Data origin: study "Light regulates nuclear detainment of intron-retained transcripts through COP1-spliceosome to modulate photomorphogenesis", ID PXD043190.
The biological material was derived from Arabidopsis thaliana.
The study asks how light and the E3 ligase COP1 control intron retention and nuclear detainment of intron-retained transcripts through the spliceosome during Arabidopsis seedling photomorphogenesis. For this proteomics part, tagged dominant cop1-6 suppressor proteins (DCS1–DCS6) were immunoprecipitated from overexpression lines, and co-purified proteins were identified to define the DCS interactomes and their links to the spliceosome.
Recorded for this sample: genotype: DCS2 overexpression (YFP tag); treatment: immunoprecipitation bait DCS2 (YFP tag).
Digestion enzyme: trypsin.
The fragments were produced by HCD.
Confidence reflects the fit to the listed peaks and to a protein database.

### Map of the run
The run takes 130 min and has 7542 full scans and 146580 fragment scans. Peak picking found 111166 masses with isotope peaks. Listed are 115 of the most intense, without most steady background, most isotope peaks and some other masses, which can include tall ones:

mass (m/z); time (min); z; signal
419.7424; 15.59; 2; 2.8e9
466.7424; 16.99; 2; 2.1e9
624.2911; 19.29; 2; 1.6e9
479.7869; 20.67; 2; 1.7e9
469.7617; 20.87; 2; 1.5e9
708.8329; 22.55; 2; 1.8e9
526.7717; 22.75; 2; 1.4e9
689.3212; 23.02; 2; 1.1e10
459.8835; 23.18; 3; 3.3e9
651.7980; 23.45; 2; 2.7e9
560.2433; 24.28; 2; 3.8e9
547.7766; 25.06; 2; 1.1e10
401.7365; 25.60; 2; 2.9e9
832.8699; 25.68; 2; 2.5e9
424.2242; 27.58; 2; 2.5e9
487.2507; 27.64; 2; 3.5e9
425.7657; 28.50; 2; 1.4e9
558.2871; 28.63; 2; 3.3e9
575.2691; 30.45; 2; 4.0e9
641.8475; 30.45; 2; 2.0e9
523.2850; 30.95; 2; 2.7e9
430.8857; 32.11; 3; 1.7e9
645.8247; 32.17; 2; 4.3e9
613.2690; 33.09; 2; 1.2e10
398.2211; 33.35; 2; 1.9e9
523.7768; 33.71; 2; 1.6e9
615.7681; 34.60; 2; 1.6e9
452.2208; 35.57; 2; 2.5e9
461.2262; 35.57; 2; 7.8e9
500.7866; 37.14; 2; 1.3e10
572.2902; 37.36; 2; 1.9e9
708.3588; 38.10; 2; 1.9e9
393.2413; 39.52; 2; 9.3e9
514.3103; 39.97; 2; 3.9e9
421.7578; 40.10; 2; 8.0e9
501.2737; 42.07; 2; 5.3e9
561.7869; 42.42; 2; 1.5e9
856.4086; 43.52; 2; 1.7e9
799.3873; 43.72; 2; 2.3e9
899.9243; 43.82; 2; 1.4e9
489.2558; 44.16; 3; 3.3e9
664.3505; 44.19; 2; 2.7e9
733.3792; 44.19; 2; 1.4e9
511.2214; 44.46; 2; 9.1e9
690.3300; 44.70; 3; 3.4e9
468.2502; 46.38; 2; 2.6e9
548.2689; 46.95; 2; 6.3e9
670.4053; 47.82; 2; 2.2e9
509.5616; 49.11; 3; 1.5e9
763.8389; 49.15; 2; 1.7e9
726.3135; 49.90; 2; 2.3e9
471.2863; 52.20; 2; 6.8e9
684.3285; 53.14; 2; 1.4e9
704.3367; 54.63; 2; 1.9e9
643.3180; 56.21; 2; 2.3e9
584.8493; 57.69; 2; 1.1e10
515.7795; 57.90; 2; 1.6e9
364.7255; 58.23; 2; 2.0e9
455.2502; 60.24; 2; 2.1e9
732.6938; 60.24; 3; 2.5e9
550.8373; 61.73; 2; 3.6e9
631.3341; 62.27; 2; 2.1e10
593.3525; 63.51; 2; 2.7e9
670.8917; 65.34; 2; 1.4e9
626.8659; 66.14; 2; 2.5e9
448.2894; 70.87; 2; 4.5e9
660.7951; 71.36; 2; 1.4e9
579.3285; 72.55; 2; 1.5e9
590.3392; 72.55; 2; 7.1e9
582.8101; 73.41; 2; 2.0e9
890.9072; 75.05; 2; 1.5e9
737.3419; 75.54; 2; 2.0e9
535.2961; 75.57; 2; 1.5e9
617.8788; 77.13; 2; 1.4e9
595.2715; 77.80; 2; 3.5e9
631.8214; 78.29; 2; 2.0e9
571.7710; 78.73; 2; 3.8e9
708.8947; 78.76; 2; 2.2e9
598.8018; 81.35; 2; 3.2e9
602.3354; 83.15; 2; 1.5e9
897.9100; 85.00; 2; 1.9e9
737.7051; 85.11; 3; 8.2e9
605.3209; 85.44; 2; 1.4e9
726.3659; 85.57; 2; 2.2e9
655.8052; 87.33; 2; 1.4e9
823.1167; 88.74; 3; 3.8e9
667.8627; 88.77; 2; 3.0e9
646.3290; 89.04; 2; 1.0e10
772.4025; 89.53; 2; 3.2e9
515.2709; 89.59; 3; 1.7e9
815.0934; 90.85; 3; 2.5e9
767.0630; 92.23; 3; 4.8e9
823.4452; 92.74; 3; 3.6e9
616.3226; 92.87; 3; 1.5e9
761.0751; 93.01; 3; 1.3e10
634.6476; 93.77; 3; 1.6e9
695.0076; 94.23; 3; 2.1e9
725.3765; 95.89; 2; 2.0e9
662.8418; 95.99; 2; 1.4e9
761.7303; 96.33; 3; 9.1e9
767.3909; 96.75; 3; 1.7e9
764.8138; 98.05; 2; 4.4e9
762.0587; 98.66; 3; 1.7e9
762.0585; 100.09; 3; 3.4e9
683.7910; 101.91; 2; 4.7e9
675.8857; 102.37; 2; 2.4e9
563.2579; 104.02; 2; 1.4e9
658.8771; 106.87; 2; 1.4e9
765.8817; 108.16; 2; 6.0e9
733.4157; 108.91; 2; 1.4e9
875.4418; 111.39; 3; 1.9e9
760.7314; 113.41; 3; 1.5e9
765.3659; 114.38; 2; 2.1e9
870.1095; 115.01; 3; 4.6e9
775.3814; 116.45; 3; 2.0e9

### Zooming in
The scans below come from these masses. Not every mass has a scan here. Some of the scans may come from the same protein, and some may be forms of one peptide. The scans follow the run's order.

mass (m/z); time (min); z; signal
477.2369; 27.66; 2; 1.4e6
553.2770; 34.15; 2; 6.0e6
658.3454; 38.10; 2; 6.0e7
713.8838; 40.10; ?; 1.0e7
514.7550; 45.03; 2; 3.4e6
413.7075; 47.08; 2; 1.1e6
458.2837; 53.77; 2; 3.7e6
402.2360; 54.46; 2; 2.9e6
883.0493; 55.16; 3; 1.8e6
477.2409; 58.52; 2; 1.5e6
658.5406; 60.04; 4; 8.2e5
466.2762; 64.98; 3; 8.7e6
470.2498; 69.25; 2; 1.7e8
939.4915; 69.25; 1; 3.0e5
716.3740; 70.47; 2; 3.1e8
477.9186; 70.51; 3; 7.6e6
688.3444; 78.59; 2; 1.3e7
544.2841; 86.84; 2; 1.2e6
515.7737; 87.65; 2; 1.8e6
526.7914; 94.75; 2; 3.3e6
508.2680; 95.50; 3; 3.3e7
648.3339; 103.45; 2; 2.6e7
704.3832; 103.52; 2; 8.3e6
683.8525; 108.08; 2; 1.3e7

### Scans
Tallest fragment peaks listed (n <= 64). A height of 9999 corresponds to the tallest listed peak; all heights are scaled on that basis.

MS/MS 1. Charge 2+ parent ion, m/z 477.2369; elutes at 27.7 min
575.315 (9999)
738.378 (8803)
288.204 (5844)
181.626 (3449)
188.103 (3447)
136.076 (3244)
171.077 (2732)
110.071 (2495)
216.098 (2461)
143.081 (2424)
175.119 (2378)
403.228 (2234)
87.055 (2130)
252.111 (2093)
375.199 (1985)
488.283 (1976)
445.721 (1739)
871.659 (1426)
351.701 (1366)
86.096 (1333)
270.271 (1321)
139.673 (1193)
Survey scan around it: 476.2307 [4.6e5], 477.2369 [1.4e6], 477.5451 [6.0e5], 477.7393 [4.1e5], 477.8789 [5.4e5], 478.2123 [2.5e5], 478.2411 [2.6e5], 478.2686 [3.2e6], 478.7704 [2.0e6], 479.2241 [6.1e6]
First choice: NTYSLAER
ID confidence: 0.99
Protein: Protein TRIGALACTOSYLDIACYLGLYCEROL 2, chloroplastic (TGD2, Q9LTR2)
Peak labels: {"86.096": "imm L/I", "87.055": "a1", "136.076": "imm Y", "175.119": "y1", "188.103": "a2", "216.098": "b2", "375.199": "y3", "488.283": "y4", "575.315": "y5", "738.378": "y6"}

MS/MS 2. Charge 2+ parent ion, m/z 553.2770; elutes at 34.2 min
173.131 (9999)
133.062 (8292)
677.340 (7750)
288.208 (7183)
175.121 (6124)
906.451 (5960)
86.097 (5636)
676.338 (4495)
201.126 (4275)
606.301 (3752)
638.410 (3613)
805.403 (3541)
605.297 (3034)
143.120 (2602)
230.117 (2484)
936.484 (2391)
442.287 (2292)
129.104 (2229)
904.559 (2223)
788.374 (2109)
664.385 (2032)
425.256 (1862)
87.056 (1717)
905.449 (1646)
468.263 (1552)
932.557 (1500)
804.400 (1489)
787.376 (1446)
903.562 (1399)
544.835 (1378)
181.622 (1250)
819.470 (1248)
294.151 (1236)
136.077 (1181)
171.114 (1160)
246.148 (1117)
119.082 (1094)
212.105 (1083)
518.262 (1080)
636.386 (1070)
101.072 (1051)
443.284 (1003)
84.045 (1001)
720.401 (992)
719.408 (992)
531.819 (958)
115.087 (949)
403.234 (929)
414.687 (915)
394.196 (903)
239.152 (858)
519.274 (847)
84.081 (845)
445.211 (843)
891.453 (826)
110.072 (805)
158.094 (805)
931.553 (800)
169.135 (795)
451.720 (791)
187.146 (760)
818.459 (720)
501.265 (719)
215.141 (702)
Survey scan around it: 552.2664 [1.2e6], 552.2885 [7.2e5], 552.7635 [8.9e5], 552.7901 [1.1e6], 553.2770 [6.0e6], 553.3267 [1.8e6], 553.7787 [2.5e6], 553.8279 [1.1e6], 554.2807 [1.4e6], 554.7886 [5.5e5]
First choice: SLTQASDDLR
ID confidence: 0.99
Protein: Protein TRIGALACTOSYLDIACYLGLYCEROL 2, chloroplastic (TGD2, Q9LTR2)
Peak labels: {"84.045": "imm Q-NH3", "86.097": "imm L/I", "101.072": "imm Q", "158.094": "y1-NH3", "173.131": "a2", "175.121": "y1", "201.126": "b2", "288.208": "y2", "294.151": "y5-H2O 2+", "394.196": "y7-NH3 2+", "403.234": "y3", "501.265": "b5", "518.262": "y4", "605.297": "y5", "676.338": "y6", "787.376": "y7-NH3", "804.400": "y7", "905.449": "y8"}

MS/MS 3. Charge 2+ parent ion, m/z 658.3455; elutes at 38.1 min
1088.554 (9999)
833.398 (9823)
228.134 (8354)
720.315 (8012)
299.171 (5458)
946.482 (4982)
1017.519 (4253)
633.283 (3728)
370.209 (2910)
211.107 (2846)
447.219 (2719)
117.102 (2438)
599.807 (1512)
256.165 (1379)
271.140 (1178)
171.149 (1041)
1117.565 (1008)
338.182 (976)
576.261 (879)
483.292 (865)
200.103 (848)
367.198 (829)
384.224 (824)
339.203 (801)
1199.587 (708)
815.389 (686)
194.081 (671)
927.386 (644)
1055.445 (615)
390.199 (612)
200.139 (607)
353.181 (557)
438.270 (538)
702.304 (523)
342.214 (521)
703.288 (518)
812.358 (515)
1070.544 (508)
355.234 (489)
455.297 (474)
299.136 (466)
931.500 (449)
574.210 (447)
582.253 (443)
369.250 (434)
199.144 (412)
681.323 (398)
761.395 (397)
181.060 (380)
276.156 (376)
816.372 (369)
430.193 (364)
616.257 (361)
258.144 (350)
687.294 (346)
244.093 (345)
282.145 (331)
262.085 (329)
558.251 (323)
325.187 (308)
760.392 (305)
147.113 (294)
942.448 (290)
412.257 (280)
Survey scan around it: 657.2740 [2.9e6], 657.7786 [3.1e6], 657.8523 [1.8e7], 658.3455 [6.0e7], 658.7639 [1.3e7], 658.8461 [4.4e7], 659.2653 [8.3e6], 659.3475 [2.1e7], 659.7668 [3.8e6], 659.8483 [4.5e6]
First choice: VQAAILSGEGNEK
ID confidence: 0.99
Protein: Heat shock 70 kDa protein 3 (HSP70-3, O65719) (or a close relative)
Peak labels: {"147.113": "y1", "200.103": "int. QA", "200.139": "a2", "211.107": "b2-NH3", "228.134": "b2", "244.093": "int. NE", "256.165": "int. AAI", "258.144": "y2-H2O", "271.140": "int. QAA", "276.156": "y2", "282.145": "b3-NH3", "299.171": "b3", "342.214": "a4", "353.181": "b4-NH3", "369.250": "int. AAIL", "370.209": "b4", "384.224": "int. QAAI", "390.199": "y3", "430.193": "y4-NH3", "447.219": "y4", "455.297": "a5", "483.292": "b5", "558.251": "y5-H2O", "576.261": "y5", "599.807": "y12-H2O 2+", "616.257": "y6-NH3", "633.283": "y6", "702.304": "y7-H2O", "703.288": "y7-NH3", "720.315": "y7", "815.389": "y8-H2O", "816.372": "y8-NH3", "833.398": "y8", "946.482": "y9", "1017.519": "y10", "1070.544": "y11-H2O", "1088.554": "y11", "1199.587": "y12-NH3"}

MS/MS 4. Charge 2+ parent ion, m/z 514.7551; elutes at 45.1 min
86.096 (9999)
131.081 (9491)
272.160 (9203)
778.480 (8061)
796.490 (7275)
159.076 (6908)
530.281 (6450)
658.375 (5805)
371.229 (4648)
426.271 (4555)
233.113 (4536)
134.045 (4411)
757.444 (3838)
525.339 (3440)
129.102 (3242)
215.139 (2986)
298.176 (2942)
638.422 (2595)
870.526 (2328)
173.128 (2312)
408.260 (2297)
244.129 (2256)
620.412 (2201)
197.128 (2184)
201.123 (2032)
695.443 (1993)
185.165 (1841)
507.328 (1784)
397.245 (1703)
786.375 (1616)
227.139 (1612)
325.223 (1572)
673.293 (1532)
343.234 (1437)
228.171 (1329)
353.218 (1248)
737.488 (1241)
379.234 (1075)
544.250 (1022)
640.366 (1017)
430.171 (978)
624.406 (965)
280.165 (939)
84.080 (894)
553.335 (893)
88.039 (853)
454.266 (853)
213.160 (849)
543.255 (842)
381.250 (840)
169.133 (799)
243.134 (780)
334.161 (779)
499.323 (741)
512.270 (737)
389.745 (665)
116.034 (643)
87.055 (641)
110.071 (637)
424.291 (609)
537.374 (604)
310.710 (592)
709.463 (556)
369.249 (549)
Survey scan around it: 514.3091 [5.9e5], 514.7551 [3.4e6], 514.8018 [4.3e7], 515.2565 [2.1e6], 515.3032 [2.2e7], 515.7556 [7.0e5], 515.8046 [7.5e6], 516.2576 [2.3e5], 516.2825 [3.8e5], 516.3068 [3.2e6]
First choice: EILEYHPQ
ID confidence: 0.45
Protein: Mitogen-activated protein kinase 8 (MPK8, Q9LM33) (or a close relative), if the peptide is right
Peak labels: {"86.096": "imm L/I", "110.071": "imm H", "215.139": "a2", "243.134": "b2", "244.129": "y2", "544.250": "y4", "673.293": "y5", "786.375": "y6"}

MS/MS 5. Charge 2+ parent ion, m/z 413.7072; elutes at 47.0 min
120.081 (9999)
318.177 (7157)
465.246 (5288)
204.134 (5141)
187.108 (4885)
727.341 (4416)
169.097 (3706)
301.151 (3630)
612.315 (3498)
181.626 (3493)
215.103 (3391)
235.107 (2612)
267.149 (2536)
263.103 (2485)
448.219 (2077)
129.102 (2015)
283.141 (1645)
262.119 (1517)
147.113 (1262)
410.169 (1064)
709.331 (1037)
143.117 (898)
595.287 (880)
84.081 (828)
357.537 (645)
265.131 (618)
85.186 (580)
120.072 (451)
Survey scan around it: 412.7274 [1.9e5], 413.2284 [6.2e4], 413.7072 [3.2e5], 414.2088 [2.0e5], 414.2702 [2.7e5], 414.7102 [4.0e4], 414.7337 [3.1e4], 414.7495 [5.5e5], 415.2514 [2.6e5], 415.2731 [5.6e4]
First choice: VDFFNGK
ID confidence: 0.99
Protein: Heat shock 70 kDa protein 3 (HSP70-3, O65719)
Peak labels: {"84.081": "imm K-NH3", "120.081": "imm F", "129.102": "y1-H2O", "147.113": "y1", "187.108": "a2", "204.134": "y2", "215.103": "b2", "235.107": "int. DF-CO", "262.119": "int. FN", "263.103": "int. DF", "301.151": "y3-NH3", "318.177": "y3", "410.169": "int. DFF", "448.219": "y4-NH3", "465.246": "y4", "595.287": "y5-NH3", "612.315": "y5", "709.331": "y6-H2O", "727.341": "y6"}

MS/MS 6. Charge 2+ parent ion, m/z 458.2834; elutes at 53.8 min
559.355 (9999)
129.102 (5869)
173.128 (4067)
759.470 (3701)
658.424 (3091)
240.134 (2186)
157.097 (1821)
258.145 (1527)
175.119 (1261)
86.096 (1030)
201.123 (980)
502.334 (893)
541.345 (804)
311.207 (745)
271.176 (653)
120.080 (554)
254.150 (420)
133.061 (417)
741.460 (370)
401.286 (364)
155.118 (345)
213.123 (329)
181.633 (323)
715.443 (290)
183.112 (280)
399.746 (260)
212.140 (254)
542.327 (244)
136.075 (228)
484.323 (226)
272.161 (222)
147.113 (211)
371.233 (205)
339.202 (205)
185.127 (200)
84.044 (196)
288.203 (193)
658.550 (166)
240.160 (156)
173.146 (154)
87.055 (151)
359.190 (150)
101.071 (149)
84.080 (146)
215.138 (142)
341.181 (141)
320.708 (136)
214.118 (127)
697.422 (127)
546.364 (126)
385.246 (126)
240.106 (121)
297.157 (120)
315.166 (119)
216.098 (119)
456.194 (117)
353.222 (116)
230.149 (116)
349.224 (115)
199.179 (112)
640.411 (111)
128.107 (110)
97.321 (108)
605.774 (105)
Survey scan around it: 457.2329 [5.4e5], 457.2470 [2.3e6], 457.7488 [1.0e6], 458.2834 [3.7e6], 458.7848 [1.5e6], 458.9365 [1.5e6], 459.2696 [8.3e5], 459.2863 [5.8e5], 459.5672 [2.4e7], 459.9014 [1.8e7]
First choice: GVTVGTIIR
ID confidence: 0.99
Protein: Protein TRIGALACTOSYLDIACYLGLYCEROL 2, chloroplastic (TGD2, Q9LTR2)
Peak labels: {"86.096": "imm L/I", "129.102": "a2", "157.097": "b2", "173.128": "int. VT-CO", "175.119": "y1", "183.112": "int. VT-H2O", "201.123": "int. VT", "215.138": "int. TI", "230.149": "a3", "240.134": "b3-H2O", "254.150": "int. GTI-H2O", "258.145": "b3", "271.176": "y2-NH3", "272.161": "int. GTI", "288.203": "y2", "320.708": "y6-H2O 2+", "339.202": "b4-H2O", "359.190": "int. TVGT", "371.233": "y7-H2O 2+", "385.246": "int. GTII", "401.286": "y3", "484.323": "y4-H2O", "502.334": "y4", "541.345": "y5-H2O", "542.327": "y5-NH3", "559.355": "y5", "640.411": "y6-H2O", "658.424": "y6", "759.470": "y7"}

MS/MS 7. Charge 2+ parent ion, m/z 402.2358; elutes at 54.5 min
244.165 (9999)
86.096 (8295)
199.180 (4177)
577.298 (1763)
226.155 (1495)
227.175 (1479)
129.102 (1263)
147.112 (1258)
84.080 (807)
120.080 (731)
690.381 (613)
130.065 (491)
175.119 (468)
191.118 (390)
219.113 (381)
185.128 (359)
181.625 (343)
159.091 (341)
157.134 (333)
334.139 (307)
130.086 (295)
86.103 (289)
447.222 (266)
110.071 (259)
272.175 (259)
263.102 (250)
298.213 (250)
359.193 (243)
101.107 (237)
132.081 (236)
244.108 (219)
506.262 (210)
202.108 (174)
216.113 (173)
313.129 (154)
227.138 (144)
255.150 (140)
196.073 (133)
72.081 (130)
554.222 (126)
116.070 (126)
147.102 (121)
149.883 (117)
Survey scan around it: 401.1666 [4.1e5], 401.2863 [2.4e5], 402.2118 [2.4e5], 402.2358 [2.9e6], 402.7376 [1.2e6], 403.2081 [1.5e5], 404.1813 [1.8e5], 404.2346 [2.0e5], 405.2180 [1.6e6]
First choice: LLAFDPK
ID confidence: 0.50
Next best: LIAFDPK (0.50)
I/L variants: identical fragment masses.
Protein: Mitogen-activated protein kinase 8 (MPK8, Q9LM33) (or a close relative)
Peak labels (best match): {"84.080": "imm K-NH3", "86.096": "imm L/I", "101.107": "imm K", "120.080": "imm F", "129.102": "y1-H2O", "130.086": "y1-NH3", "147.112": "y1", "157.134": "int. LA-CO", "185.128": "int. LA", "191.118": "int. AF-CO", "199.180": "a2", "219.113": "int. AF", "226.155": "y2-H2O", "227.138": "y2-NH3", "227.175": "b2", "244.165": "y2", "263.102": "int. FD", "298.213": "b3", "334.139": "int. AFD", "359.193": "y3", "447.222": "int. LAFD", "506.262": "y4", "577.298": "y5", "690.381": "y6"}

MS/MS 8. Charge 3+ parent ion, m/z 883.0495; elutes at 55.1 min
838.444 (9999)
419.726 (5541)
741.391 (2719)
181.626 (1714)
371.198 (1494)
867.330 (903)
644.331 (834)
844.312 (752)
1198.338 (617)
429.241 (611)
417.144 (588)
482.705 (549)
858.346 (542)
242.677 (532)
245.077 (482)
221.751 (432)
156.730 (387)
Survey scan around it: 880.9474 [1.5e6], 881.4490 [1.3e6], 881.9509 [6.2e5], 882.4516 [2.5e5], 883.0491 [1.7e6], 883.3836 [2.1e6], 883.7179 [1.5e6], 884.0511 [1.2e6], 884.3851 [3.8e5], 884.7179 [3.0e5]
First choice: M(ox)YQGGEAGGPAAGGMDEDVPPSAGGAGPK
ID confidence: 0.55
Next best: MYQGGEAGGPAAGGM(ox)DEDVPPSAGGAGPK (0.05)
The site of the modification is ambiguous.
Protein: Heat shock 70 kDa protein 3 (HSP70-3, O65719), if the peptide is right
Peak labels (best match): {"245.077": "int. DE", "371.198": "y9 2+", "419.726": "y10 2+", "429.241": "y5", "644.331": "y8", "741.391": "y9", "838.444": "y10", "867.330": "b9"}

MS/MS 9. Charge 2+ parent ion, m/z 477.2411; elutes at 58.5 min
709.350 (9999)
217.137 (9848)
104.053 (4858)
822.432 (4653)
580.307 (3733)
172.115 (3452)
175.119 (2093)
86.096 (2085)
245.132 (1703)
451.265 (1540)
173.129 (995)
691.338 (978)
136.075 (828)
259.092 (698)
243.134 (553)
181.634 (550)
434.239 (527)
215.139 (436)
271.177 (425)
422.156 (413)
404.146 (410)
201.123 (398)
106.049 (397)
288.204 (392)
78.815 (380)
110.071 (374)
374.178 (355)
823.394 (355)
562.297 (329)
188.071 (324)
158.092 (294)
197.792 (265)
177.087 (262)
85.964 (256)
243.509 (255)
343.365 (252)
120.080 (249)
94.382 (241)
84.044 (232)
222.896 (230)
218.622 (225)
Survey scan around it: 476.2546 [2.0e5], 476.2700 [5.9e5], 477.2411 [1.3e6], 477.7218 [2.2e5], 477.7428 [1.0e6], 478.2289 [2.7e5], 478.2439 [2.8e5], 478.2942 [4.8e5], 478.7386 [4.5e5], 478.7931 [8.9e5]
First choice: MLEEYLR
ID confidence: 0.99
Protein: Mitogen-activated protein kinase 8 (MPK8, Q9LM33) (or a close relative)
Peak labels: {"84.044": "imm E-H2O", "86.096": "imm L/I", "104.053": "imm M", "136.075": "imm Y", "158.092": "y1-NH3", "175.119": "y1", "215.139": "int. LE-CO", "217.137": "a2", "243.134": "int. LE", "245.132": "b2", "259.092": "int. EE", "271.177": "y2-NH3", "288.204": "y2", "374.178": "b3", "404.146": "int. EEY-H2O", "422.156": "int. EEY", "434.239": "y3-NH3", "451.265": "y3", "562.297": "y4-H2O", "580.307": "y4", "691.338": "y5-H2O", "709.350": "y5", "822.432": "y6"}

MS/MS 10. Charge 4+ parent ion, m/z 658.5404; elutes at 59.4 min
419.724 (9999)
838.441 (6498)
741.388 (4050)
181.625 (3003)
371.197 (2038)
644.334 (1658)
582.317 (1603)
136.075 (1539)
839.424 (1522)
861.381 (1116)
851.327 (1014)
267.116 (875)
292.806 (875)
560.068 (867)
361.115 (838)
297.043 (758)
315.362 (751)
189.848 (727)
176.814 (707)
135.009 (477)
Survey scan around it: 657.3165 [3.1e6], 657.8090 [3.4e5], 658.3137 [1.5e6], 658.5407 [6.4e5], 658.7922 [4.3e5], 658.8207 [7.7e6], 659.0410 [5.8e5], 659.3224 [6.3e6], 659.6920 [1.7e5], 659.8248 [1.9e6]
First choice: MYQGGEAGGPAAGGMDEDVPPSAGGAGPK
ID confidence: 0.60
Protein: Heat shock 70 kDa protein 3 (HSP70-3, O65719), if the peptide is right
Peak labels: {"136.075": "imm Y", "267.116": "a2", "361.115": "int. GGMD", "371.197": "y9 2+", "419.724": "y10 2+", "644.334": "y8", "741.388": "y9", "838.441": "y10", "851.327": "b9"}

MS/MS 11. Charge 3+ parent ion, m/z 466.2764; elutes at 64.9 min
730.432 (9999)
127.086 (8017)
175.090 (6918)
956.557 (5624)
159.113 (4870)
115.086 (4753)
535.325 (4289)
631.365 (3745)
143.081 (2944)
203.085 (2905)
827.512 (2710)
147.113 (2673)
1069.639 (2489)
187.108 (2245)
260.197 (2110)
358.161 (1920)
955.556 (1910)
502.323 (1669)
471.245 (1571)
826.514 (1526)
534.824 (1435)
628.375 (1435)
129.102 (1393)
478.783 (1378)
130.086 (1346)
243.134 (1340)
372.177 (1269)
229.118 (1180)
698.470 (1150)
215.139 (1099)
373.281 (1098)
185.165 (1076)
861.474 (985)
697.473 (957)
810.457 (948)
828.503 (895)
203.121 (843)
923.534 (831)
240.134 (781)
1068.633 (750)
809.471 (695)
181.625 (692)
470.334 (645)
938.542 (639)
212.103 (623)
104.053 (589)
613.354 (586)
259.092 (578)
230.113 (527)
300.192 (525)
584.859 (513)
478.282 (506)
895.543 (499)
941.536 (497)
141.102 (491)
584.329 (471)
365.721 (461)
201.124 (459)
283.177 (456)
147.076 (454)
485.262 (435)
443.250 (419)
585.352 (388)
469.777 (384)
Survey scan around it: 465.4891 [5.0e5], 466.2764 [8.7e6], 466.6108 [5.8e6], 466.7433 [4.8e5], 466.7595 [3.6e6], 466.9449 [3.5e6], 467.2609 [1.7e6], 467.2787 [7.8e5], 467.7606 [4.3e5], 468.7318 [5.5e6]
First choice: AASVIEEARPLLK
ID confidence: 0.99
Protein: Protein TRIGALACTOSYLDIACYLGLYCEROL 2, chloroplastic (TGD2, Q9LTR2)
Peak labels: {"115.086": "a2", "129.102": "y1-H2O", "130.086": "y1-NH3", "143.081": "b2", "147.113": "y1", "212.103": "b3-H2O", "230.113": "b3", "260.197": "y2", "300.192": "int. SVI", "372.177": "int. IEE", "373.281": "y3", "470.334": "y4", "471.245": "int. VIEE", "478.282": "y8 2+", "534.824": "y9 2+", "697.473": "y6", "826.514": "y7", "955.556": "y8", "1068.633": "y9"}
Probable co-eluting peptide: AMVEELLK (2+), giving b2 203.085, y4 502.323, y5 631.365, y6 730.432, y7 861.474

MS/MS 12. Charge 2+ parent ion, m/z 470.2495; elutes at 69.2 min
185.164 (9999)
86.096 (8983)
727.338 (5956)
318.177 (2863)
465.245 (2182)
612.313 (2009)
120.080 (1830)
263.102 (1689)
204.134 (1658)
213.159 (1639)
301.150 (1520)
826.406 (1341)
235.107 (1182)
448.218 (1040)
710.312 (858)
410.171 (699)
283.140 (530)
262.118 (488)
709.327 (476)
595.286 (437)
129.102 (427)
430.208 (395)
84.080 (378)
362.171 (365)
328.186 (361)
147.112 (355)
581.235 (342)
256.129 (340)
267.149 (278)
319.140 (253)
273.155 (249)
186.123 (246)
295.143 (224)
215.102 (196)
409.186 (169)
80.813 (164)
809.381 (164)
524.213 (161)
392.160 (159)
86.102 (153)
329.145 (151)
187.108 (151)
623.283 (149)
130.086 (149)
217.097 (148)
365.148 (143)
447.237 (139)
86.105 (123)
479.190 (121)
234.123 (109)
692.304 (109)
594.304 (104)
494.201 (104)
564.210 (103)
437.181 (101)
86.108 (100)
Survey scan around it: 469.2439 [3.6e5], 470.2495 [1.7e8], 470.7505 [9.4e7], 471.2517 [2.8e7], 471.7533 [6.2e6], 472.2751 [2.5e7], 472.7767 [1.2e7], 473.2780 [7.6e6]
Against scan 5, the neutral mass is about 113.08 Da heavier. Recurring here: that scan's y1, y2, y3, y4, y5 and y6. Shifted by that mass: that scan's b2 to 328.186 (b3 here).
First choice: LVDFFNGK
ID confidence: 0.99
Protein: Heat shock 70 kDa protein 3 (HSP70-3, O65719)
Peak labels: {"84.080": "imm K-NH3", "86.096": "imm L/I", "120.080": "imm F", "129.102": "y1-H2O", "130.086": "y1-NH3", "147.112": "y1", "185.164": "a2", "186.123": "y2-H2O", "187.108": "y2-NH3", "204.134": "y2", "213.159": "b2", "215.102": "int. VD", "234.123": "int. FN-CO", "235.107": "int. DF-CO", "262.118": "int. FN", "263.102": "int. DF", "267.149": "int. FF-CO", "295.143": "int. FF", "301.150": "y3-NH3", "318.177": "y3", "319.140": "int. FNG", "328.186": "b3", "362.171": "int. VDF", "409.186": "int. FFN", "410.171": "int. DFF", "447.237": "y4-H2O", "448.218": "y4-NH3", "465.245": "y4", "524.213": "int. DFFN", "595.286": "y5-NH3", "612.313": "y5", "709.327": "y6-H2O", "710.312": "y6-NH3", "727.338": "y6", "809.381": "y7-NH3", "826.406": "y7"}

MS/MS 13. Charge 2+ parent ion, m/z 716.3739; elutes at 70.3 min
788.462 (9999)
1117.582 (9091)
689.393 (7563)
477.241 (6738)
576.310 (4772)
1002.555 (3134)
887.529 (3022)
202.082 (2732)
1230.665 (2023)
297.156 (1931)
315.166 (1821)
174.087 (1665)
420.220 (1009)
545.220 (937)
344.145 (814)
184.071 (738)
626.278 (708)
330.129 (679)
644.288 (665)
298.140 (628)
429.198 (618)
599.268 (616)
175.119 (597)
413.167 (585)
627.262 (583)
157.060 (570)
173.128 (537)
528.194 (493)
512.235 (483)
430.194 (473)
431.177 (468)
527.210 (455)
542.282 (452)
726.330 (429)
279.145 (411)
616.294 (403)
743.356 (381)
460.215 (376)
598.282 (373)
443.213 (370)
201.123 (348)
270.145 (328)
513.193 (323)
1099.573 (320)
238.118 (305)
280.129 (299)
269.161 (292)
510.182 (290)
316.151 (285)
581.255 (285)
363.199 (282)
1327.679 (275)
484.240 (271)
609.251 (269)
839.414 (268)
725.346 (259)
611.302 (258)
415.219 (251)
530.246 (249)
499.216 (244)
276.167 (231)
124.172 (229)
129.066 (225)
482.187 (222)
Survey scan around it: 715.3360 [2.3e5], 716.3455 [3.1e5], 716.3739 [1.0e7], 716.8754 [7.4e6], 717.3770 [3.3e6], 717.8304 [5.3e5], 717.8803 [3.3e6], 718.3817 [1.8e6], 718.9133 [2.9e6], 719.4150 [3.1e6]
First choice: NSIDDVVLVGGSTR
ID confidence: 0.99
Protein: Heat shock 70 kDa protein 3 (HSP70-3, O65719)
Peak labels: {"173.128": "int. SI-CO", "174.087": "a2", "175.119": "y1", "184.071": "b2-H2O", "201.123": "int. SI", "202.082": "b2", "276.167": "y2", "297.156": "b3-H2O", "298.140": "b3-NH3", "315.166": "b3", "316.151": "int. SID", "330.129": "int. DDV", "344.145": "int. IDD", "363.199": "y3", "413.167": "b4-NH3", "420.220": "y4", "429.198": "int. DDVV", "430.194": "b4", "431.177": "int. SIDD", "443.213": "int. IDDV", "460.215": "y5-NH3", "477.241": "y5", "527.210": "b5-H2O", "528.194": "b5-NH3", "545.220": "b5", "576.310": "y6", "616.294": "a6", "626.278": "b6-H2O", "627.262": "b6-NH3", "644.288": "b6", "689.393": "y7", "725.346": "b7-H2O", "726.330": "b7-NH3", "743.356": "b7", "788.462": "y8", "839.414": "b8-NH3", "887.529": "y9", "1002.555": "y10", "1099.573": "y11-H2O", "1117.582": "y11", "1230.665": "y12"}

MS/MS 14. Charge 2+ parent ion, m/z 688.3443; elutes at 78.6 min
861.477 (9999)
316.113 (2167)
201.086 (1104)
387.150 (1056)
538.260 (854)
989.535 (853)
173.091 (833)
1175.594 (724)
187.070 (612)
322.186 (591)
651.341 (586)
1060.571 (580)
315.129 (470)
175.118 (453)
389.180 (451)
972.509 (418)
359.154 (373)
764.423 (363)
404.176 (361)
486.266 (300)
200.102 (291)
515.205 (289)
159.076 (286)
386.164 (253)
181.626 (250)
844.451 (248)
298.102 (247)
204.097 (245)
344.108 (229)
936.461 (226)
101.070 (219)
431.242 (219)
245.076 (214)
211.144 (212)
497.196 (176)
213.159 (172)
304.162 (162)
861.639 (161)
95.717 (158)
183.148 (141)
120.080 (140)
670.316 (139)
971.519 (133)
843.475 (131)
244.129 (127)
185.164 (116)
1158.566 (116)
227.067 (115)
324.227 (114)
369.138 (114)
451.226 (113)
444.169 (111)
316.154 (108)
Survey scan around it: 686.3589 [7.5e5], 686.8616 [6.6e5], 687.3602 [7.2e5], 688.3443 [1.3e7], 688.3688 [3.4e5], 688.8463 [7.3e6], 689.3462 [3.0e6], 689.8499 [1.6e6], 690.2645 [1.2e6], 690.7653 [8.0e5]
First choice: AEDAQPLLSEFR
ID confidence: 0.99
Protein: Protein TRIGALACTOSYLDIACYLGLYCEROL 2, chloroplastic (TGD2, Q9LTR2)
Peak labels: {"101.070": "imm Q", "120.080": "imm F", "159.076": "int. DA-CO", "173.091": "a2", "175.118": "y1", "183.148": "int. PL-CO", "187.070": "int. DA", "200.102": "int. AQ", "201.086": "b2", "211.144": "int. PL", "245.076": "int. ED", "298.102": "b3-H2O", "315.129": "int. DAQ", "316.113": "b3", "322.186": "y2", "324.227": "int. PLL", "359.154": "a4", "369.138": "b4-H2O", "387.150": "b4", "431.242": "y7 2+", "444.169": "int. EDAQ", "451.226": "y3", "486.266": "y8-H2O 2+", "497.196": "b5-H2O", "515.205": "b5", "538.260": "y4", "651.341": "y5", "764.423": "y6", "843.475": "y7-H2O", "844.451": "y7-NH3", "861.477": "y7", "971.519": "y8-H2O", "972.509": "y8-NH3", "989.535": "y8", "1060.571": "y9", "1158.566": "y10-NH3", "1175.594": "y10"}

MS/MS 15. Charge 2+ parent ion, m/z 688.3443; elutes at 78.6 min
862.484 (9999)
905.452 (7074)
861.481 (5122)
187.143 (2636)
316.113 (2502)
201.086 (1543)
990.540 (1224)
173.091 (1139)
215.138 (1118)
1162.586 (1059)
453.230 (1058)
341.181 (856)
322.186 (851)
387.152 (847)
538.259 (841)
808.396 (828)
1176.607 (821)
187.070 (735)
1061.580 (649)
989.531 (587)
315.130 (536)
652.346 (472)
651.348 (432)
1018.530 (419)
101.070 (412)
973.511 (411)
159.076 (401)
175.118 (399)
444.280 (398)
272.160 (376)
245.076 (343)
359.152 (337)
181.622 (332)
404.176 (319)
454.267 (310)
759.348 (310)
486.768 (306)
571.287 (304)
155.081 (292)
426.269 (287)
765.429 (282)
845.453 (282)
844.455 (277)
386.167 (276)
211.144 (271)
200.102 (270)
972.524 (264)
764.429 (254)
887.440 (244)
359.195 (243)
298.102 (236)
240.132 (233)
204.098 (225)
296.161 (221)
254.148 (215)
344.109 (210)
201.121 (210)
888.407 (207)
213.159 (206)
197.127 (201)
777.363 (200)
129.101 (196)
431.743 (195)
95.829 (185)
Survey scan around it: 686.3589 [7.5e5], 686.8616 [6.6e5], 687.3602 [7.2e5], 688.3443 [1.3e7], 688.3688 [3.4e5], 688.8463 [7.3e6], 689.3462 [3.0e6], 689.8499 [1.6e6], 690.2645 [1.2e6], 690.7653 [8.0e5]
The same precursor as scan 14 and at about the same time. Recurring here: that scan's b4, y1, y2, y4, y5, y6, y7 and y8.
First choice: AEDAQPLLSEFR
ID confidence: 0.99
Protein: Protein TRIGALACTOSYLDIACYLGLYCEROL 2, chloroplastic (TGD2, Q9LTR2)
Peak labels: {"101.070": "imm Q", "173.091": "a2", "175.118": "y1", "201.086": "b2", "298.102": "b3-H2O", "315.130": "int. DAQ", "316.113": "b3", "322.186": "y2", "387.152": "b4", "538.259": "y4", "651.348": "y5", "764.429": "y6", "844.455": "y7-NH3", "845.453": "y7-NH3 iso1", "861.481": "y7", "972.524": "y8-NH3", "989.531": "y8"}

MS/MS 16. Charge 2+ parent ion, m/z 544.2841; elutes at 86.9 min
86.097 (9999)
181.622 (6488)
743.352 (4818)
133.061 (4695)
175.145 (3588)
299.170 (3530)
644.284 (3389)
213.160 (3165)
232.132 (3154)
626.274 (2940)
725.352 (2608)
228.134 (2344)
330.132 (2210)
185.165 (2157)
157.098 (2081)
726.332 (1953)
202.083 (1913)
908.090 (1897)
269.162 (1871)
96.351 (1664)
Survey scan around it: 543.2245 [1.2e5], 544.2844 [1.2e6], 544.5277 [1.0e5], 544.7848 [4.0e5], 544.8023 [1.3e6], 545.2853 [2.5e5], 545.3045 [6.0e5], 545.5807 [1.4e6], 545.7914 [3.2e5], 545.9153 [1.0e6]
Against scan 13, the neutral mass is about 344.18 Da lighter. The peaks in common include scan 13's b2, b6 and b7. Shifted by that mass: scan 13's y5 to 133.061 (y2 here), y6 to 232.132 (y3 here).
First choice: NSIDDVVLVGG
ID confidence: 0.99
Protein: Heat shock 70 kDa protein 3 (HSP70-3, O65719)
Peak labels: {"86.097": "imm L/I", "133.061": "y2", "157.098": "int. VG", "185.165": "int. VL-CO", "202.083": "b2", "213.160": "int. VL", "232.132": "y3", "330.132": "int. DDV", "626.274": "b6-H2O", "644.284": "b6", "725.352": "b7-H2O", "726.332": "b7-NH3", "743.352": "b7"}

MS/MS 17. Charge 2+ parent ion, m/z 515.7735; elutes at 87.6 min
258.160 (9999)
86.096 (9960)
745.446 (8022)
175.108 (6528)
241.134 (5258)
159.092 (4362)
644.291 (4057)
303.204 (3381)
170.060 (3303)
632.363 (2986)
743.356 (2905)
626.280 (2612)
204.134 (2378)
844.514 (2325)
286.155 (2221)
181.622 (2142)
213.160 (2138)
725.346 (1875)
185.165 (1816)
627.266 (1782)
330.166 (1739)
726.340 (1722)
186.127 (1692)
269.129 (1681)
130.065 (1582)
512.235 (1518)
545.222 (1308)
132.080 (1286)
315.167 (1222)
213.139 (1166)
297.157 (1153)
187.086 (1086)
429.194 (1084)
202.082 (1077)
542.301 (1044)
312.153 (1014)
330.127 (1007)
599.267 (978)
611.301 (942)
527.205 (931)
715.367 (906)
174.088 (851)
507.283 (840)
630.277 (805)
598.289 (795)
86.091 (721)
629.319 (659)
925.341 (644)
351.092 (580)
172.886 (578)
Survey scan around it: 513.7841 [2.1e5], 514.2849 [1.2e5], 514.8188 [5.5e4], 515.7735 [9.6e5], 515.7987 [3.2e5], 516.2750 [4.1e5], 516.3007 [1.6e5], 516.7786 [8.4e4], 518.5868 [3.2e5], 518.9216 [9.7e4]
Relative to scan 16, this peptide measures about 57.02 Da lighter. Shared peaks include that scan's b2, b6 and b7. Shifted by that mass: that scan's y3 to 175.108 (y2 here).
First choice: NSIDDVVLVG
ID confidence: 0.99
Protein: Heat shock 70 kDa protein 3 (HSP70-3, O65719)
Peak labels: {"86.096": "imm L/I", "174.088": "a2", "175.108": "y2", "202.082": "b2", "297.157": "b3-H2O", "315.167": "b3", "330.127": "int. DDV", "527.205": "b5-H2O", "545.222": "b5", "626.280": "b6-H2O", "627.266": "b6-NH3", "644.291": "b6", "715.367": "a7", "725.346": "b7-H2O", "726.340": "b7-NH3", "743.356": "b7"}

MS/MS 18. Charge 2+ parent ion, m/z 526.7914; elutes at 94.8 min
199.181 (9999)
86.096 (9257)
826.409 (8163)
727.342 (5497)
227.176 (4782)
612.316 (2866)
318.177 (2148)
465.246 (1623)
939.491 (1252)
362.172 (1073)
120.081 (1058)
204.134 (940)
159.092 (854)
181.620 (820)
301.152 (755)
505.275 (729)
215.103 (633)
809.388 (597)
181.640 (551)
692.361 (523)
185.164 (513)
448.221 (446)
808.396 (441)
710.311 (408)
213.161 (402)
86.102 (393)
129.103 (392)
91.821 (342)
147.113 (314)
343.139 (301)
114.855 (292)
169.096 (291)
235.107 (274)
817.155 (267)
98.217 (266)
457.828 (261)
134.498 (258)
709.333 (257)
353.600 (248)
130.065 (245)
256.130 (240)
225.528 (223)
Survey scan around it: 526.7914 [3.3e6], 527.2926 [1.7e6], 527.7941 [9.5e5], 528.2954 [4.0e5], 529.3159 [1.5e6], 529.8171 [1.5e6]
Relative to scan 12, the neutral mass is about 113.08 Da heavier. The peaks in common include scan 12's y1, y2, y3, y4, y5, y6 and y7.
First choice: LLVDFFNGK
ID confidence: 0.99
Protein: Heat shock 70 kDa protein 3 (HSP70-3, O65719)
Peak labels: {"86.096": "imm L/I", "120.081": "imm F", "129.103": "y1-H2O", "147.113": "y1", "185.164": "int. LV-CO", "199.181": "a2", "204.134": "y2", "213.161": "int. LV", "215.103": "int. VD", "227.176": "b2", "301.152": "y3-NH3", "318.177": "y3", "362.172": "int. VDF", "448.221": "y4-NH3", "465.246": "y4", "612.316": "y5", "709.333": "y6-H2O", "710.311": "y6-NH3", "727.342": "y6", "808.396": "y7-H2O", "809.388": "y7-NH3", "826.409": "y7", "939.491": "y8"}

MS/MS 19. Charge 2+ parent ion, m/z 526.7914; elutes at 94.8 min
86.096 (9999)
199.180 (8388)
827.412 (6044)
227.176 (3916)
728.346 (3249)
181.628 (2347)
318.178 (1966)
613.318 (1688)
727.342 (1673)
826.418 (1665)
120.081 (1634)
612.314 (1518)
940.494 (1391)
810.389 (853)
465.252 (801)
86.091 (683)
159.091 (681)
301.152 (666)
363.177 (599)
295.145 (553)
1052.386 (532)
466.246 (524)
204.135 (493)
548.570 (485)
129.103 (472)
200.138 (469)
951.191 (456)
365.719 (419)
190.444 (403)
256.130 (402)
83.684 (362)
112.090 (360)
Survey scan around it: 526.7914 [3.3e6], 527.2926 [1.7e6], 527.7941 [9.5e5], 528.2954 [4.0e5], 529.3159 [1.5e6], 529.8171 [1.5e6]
The same precursor as scan 18 and at about the same time. Shared peaks include that scan's b2, y2, y3, y5, y6 and y7.
First choice: LLVDFFNGK
ID confidence: 0.99
Protein: Heat shock 70 kDa protein 3 (HSP70-3, O65719)
Peak labels: {"86.096": "imm L/I", "120.081": "imm F", "129.103": "y1-H2O", "199.180": "a2", "204.135": "y2", "227.176": "b2", "295.145": "int. FF", "301.152": "y3-NH3", "318.178": "y3", "612.314": "y5", "727.342": "y6", "826.418": "y7"}

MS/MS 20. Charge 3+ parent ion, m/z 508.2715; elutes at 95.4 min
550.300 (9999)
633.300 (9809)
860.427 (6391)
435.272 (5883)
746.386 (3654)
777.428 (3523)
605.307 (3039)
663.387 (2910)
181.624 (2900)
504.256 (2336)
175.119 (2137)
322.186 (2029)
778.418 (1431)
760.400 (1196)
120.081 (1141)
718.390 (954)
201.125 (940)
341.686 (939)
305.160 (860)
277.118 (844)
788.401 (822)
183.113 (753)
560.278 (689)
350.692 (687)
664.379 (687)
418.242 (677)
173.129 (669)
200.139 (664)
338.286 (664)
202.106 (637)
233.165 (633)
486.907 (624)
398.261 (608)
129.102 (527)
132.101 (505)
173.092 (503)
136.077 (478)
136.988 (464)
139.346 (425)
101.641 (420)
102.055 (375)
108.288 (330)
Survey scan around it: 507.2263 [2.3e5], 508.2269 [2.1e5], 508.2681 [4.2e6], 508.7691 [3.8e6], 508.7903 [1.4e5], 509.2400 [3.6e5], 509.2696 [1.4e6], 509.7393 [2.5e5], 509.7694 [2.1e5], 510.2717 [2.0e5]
First choice: ARFEELNIDLFR
ID confidence: 0.99
Protein: Heat shock 70 kDa protein 3 (HSP70-3, O65719)
Peak labels: {"102.055": "imm E", "120.081": "imm F", "175.119": "y1", "277.118": "int. FE", "305.160": "y2-NH3", "322.186": "y2", "418.242": "y3-NH3", "435.272": "y3", "504.256": "b4", "550.300": "y4", "605.307": "a5", "633.300": "b5", "663.387": "y5", "718.390": "a6", "746.386": "b6", "760.400": "y6-NH3", "777.428": "y6", "860.427": "b7"}

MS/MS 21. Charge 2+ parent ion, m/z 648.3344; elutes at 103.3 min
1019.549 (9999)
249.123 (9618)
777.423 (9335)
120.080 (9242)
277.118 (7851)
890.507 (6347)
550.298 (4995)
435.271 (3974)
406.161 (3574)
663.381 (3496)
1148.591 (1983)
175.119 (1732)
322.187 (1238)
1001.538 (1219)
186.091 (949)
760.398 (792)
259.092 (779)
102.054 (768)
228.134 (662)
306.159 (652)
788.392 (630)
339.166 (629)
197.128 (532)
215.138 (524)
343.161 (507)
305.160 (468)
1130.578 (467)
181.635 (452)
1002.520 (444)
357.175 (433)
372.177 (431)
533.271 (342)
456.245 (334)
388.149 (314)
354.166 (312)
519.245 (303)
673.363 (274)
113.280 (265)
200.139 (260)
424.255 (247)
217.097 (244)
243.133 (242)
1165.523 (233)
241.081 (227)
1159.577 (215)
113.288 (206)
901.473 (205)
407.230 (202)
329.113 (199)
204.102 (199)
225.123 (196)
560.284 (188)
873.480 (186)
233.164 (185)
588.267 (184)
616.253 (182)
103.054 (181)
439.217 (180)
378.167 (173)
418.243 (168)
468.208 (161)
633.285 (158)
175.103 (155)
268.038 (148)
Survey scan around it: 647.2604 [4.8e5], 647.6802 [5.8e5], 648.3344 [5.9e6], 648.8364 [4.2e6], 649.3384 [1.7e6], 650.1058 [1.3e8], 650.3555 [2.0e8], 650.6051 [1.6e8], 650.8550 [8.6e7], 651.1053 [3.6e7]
Against scan 20, this peptide measures about 227.14 Da lighter. Recurring here: that scan's y1, y2, y3, y4, y5 and y6. Shifted by that mass: scan 20's b4 to 277.118 (b2 here), b5 to 406.161 (b3 here), b6 to 519.245 (b4 here), b7 to 633.285 (b5 here).
First choice: FEELNIDLFR
ID confidence: 0.99
Protein: Heat shock 70 kDa protein 3 (HSP70-3, O65719)
Peak labels: {"102.054": "imm E", "120.080": "imm F", "175.119": "y1", "200.139": "int. LN-CO", "215.138": "int. EL-CO", "225.123": "int. EL-H2O", "228.134": "int. LN", "241.081": "int. EE-H2O", "243.133": "int. EL", "249.123": "a2", "259.092": "int. EE", "277.118": "b2", "305.160": "y2-NH3", "322.187": "y2", "339.166": "int. ELN-H2O", "343.161": "int. NID", "354.166": "int. EEL-H2O", "357.175": "int. ELN", "372.177": "int. EEL", "378.167": "a3", "388.149": "b3-H2O", "406.161": "b3", "418.243": "y3-NH3", "435.271": "y3", "456.245": "int. LNID", "519.245": "b4", "533.271": "y4-NH3", "550.298": "y4", "633.285": "b5", "663.381": "y5", "760.398": "y6-NH3", "777.423": "y6", "873.480": "y7-NH3", "890.507": "y7", "1001.538": "y8-H2O", "1002.520": "y8-NH3", "1019.549": "y8", "1130.578": "y9-H2O", "1148.591": "y9"}

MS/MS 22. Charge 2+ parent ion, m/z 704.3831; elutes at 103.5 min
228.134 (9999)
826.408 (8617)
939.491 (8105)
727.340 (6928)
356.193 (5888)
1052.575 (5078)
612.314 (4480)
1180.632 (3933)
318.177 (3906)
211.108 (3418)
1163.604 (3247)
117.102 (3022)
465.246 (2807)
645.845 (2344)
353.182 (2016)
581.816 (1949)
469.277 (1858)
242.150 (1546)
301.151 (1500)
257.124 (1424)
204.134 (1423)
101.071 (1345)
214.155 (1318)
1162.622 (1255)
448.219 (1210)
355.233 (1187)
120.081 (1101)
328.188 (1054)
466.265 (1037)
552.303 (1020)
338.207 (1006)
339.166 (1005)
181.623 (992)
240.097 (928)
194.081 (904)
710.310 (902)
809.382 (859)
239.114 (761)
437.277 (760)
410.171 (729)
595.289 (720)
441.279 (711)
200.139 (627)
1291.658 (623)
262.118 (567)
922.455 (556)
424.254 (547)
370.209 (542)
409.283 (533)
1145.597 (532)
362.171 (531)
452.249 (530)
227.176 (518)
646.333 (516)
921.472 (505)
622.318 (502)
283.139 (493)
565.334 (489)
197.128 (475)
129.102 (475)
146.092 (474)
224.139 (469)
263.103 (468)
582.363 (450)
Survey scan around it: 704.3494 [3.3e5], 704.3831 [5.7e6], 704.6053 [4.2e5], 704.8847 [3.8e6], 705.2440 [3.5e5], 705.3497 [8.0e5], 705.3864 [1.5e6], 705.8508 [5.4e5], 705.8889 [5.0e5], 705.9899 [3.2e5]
Relative to scan 18, this peptide measures about 355.18 Da heavier. The peaks in common include that scan's y2, y3, y4, y5, y6, y7 and y8. Moved by the same mass: scan 18's b2 to 582.363 (b5 here).
First choice: VQQLLVDFFNGK
ID confidence: 0.99
Protein: Heat shock 70 kDa protein 3 (HSP70-3, O65719)
Peak labels: {"101.071": "imm Q", "120.081": "imm F", "129.102": "y1-H2O", "200.139": "a2", "204.134": "y2", "211.108": "b2-NH3", "214.155": "int. QL-CO", "227.176": "int. LL", "228.134": "b2", "242.150": "int. QL", "257.124": "int. QQ", "262.118": "int. FN", "263.103": "int. DF", "301.151": "y3-NH3", "318.177": "y3", "328.188": "int. LVD", "339.166": "b3-NH3", "355.233": "int. QLL", "356.193": "b3", "362.171": "int. VDF", "370.209": "int. QQL", "410.171": "int. DFF", "441.279": "a4", "448.219": "y4-NH3", "452.249": "b4-NH3", "465.246": "y4", "469.277": "b4", "565.334": "b5-NH3", "581.816": "y10-H2O 2+", "582.363": "b5", "595.289": "y5-NH3", "612.314": "y5", "645.845": "y11-H2O 2+", "646.333": "y11-NH3 2+", "710.310": "y6-NH3", "727.340": "y6", "809.382": "y7-NH3", "826.408": "y7", "939.491": "y8", "1052.575": "y9", "1162.622": "y10-H2O", "1163.604": "y10-NH3", "1180.632": "y10", "1291.658": "y11-NH3"}

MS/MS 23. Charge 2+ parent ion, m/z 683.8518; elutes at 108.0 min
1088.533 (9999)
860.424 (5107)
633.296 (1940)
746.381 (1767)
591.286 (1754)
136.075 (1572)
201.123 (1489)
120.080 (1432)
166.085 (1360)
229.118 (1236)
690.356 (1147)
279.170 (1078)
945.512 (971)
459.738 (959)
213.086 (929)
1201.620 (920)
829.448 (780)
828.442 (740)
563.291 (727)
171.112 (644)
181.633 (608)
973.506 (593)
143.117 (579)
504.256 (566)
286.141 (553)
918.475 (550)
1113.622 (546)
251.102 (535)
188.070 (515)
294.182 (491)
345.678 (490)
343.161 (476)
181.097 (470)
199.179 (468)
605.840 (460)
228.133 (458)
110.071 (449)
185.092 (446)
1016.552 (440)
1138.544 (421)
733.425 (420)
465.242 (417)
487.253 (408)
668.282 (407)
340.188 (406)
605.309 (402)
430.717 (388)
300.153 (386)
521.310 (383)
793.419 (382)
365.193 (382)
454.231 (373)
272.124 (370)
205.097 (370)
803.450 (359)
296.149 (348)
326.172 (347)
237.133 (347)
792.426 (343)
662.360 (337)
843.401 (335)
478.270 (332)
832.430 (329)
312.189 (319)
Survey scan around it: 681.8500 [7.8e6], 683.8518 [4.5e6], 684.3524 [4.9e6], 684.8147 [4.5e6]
Relative to scan 20, this peptide measures about 156.10 Da lighter. Shared peaks include that scan's b4, b5, b6 and b7. Shifted by that mass: scan 20's y2 to 166.085 (y1 here), y3 to 279.170 (y2 here).
First choice: ARFEELNIDLF
ID confidence: 0.99
Protein: Heat shock 70 kDa protein 3 (HSP70-3, O65719)
Peak labels: {"120.080": "imm F", "166.085": "y1", "201.123": "int. ID-CO", "228.133": "int. LN", "229.118": "int. ID", "279.170": "y2", "343.161": "int. NID", "430.717": "b7 2+", "487.253": "b8 2+", "504.256": "b4", "633.296": "b5", "746.381": "b6", "832.430": "a7", "843.401": "b7-NH3", "860.424": "b7", "945.512": "a8", "973.506": "b8", "1088.533": "b9", "1201.620": "b10"}

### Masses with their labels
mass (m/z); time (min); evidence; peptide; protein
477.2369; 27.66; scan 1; NTYSLAER; TGD2
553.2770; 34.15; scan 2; SLTQASDDLR; TGD2
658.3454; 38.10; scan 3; VQAAILSGEGNEK; HSP70-3 (or a close relative)
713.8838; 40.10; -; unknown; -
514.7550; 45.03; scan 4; EILEYHPQ (only a guess); MPK8 (or a close relative), if the peptide is right
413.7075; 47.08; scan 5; VDFFNGK; HSP70-3
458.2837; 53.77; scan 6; GVTVGTIIR; TGD2
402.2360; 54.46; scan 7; LLAFDPK (I or L uncertain); MPK8 (or a close relative)
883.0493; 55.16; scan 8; M(ox)YQGGEAGGPAAGGMDEDVPPSAGGAGPK (uncertain); HSP70-3, if the peptide is right
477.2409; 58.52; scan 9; MLEEYLR; MPK8 (or a close relative)
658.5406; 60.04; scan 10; MYQGGEAGGPAAGGMDEDVPPSAGGAGPK (uncertain); HSP70-3, if the peptide is right
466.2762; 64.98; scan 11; AASVIEEARPLLK; TGD2
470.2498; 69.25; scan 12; LVDFFNGK; HSP70-3
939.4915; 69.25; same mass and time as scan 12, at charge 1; LVDFFNGK; HSP70-3
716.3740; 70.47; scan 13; NSIDDVVLVGGSTR; HSP70-3
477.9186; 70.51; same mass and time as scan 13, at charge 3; NSIDDVVLVGGSTR; HSP70-3
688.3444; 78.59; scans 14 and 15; AEDAQPLLSEFR; TGD2
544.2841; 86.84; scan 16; NSIDDVVLVGG; HSP70-3
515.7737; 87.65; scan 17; NSIDDVVLVG; HSP70-3
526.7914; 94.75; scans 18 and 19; LLVDFFNGK; HSP70-3
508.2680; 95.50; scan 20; ARFEELNIDLFR; HSP70-3
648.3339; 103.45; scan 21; FEELNIDLFR; HSP70-3
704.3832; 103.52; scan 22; VQQLLVDFFNGK; HSP70-3
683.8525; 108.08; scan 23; ARFEELNIDLF; HSP70-3

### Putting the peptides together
- Scans 1, 2, 6, 11, 14 and 15: 5 peptides of Protein TRIGALACTOSYLDIACYLGLYCEROL 2, chloroplastic (TGD2, Q9LTR2). These scans cover residues 151-159, 261-281, 287-298 and 312-321 of its 381 residues.
- Scans 3, 5, 12, 13, 16, 17, 18, 19, 20, 21, 22 and 23: 11 peptides of Heat shock 70 kDa protein 3 (HSP70-3, O65719). These scans cover residues 306-317, 335-348, 352-363 and 381-393 of its 649 residues. 1 of the peptides could also come from a close relative. Scans 8 and 10 may belong here too.
- Scans 7 and 9: 2 peptides of Mitogen-activated protein kinase 8 (MPK8, Q9LM33). These scans cover residues 375-381 and 442-448 of its 589 residues. Each could also come from a close relative. Scan 4 may belong here too.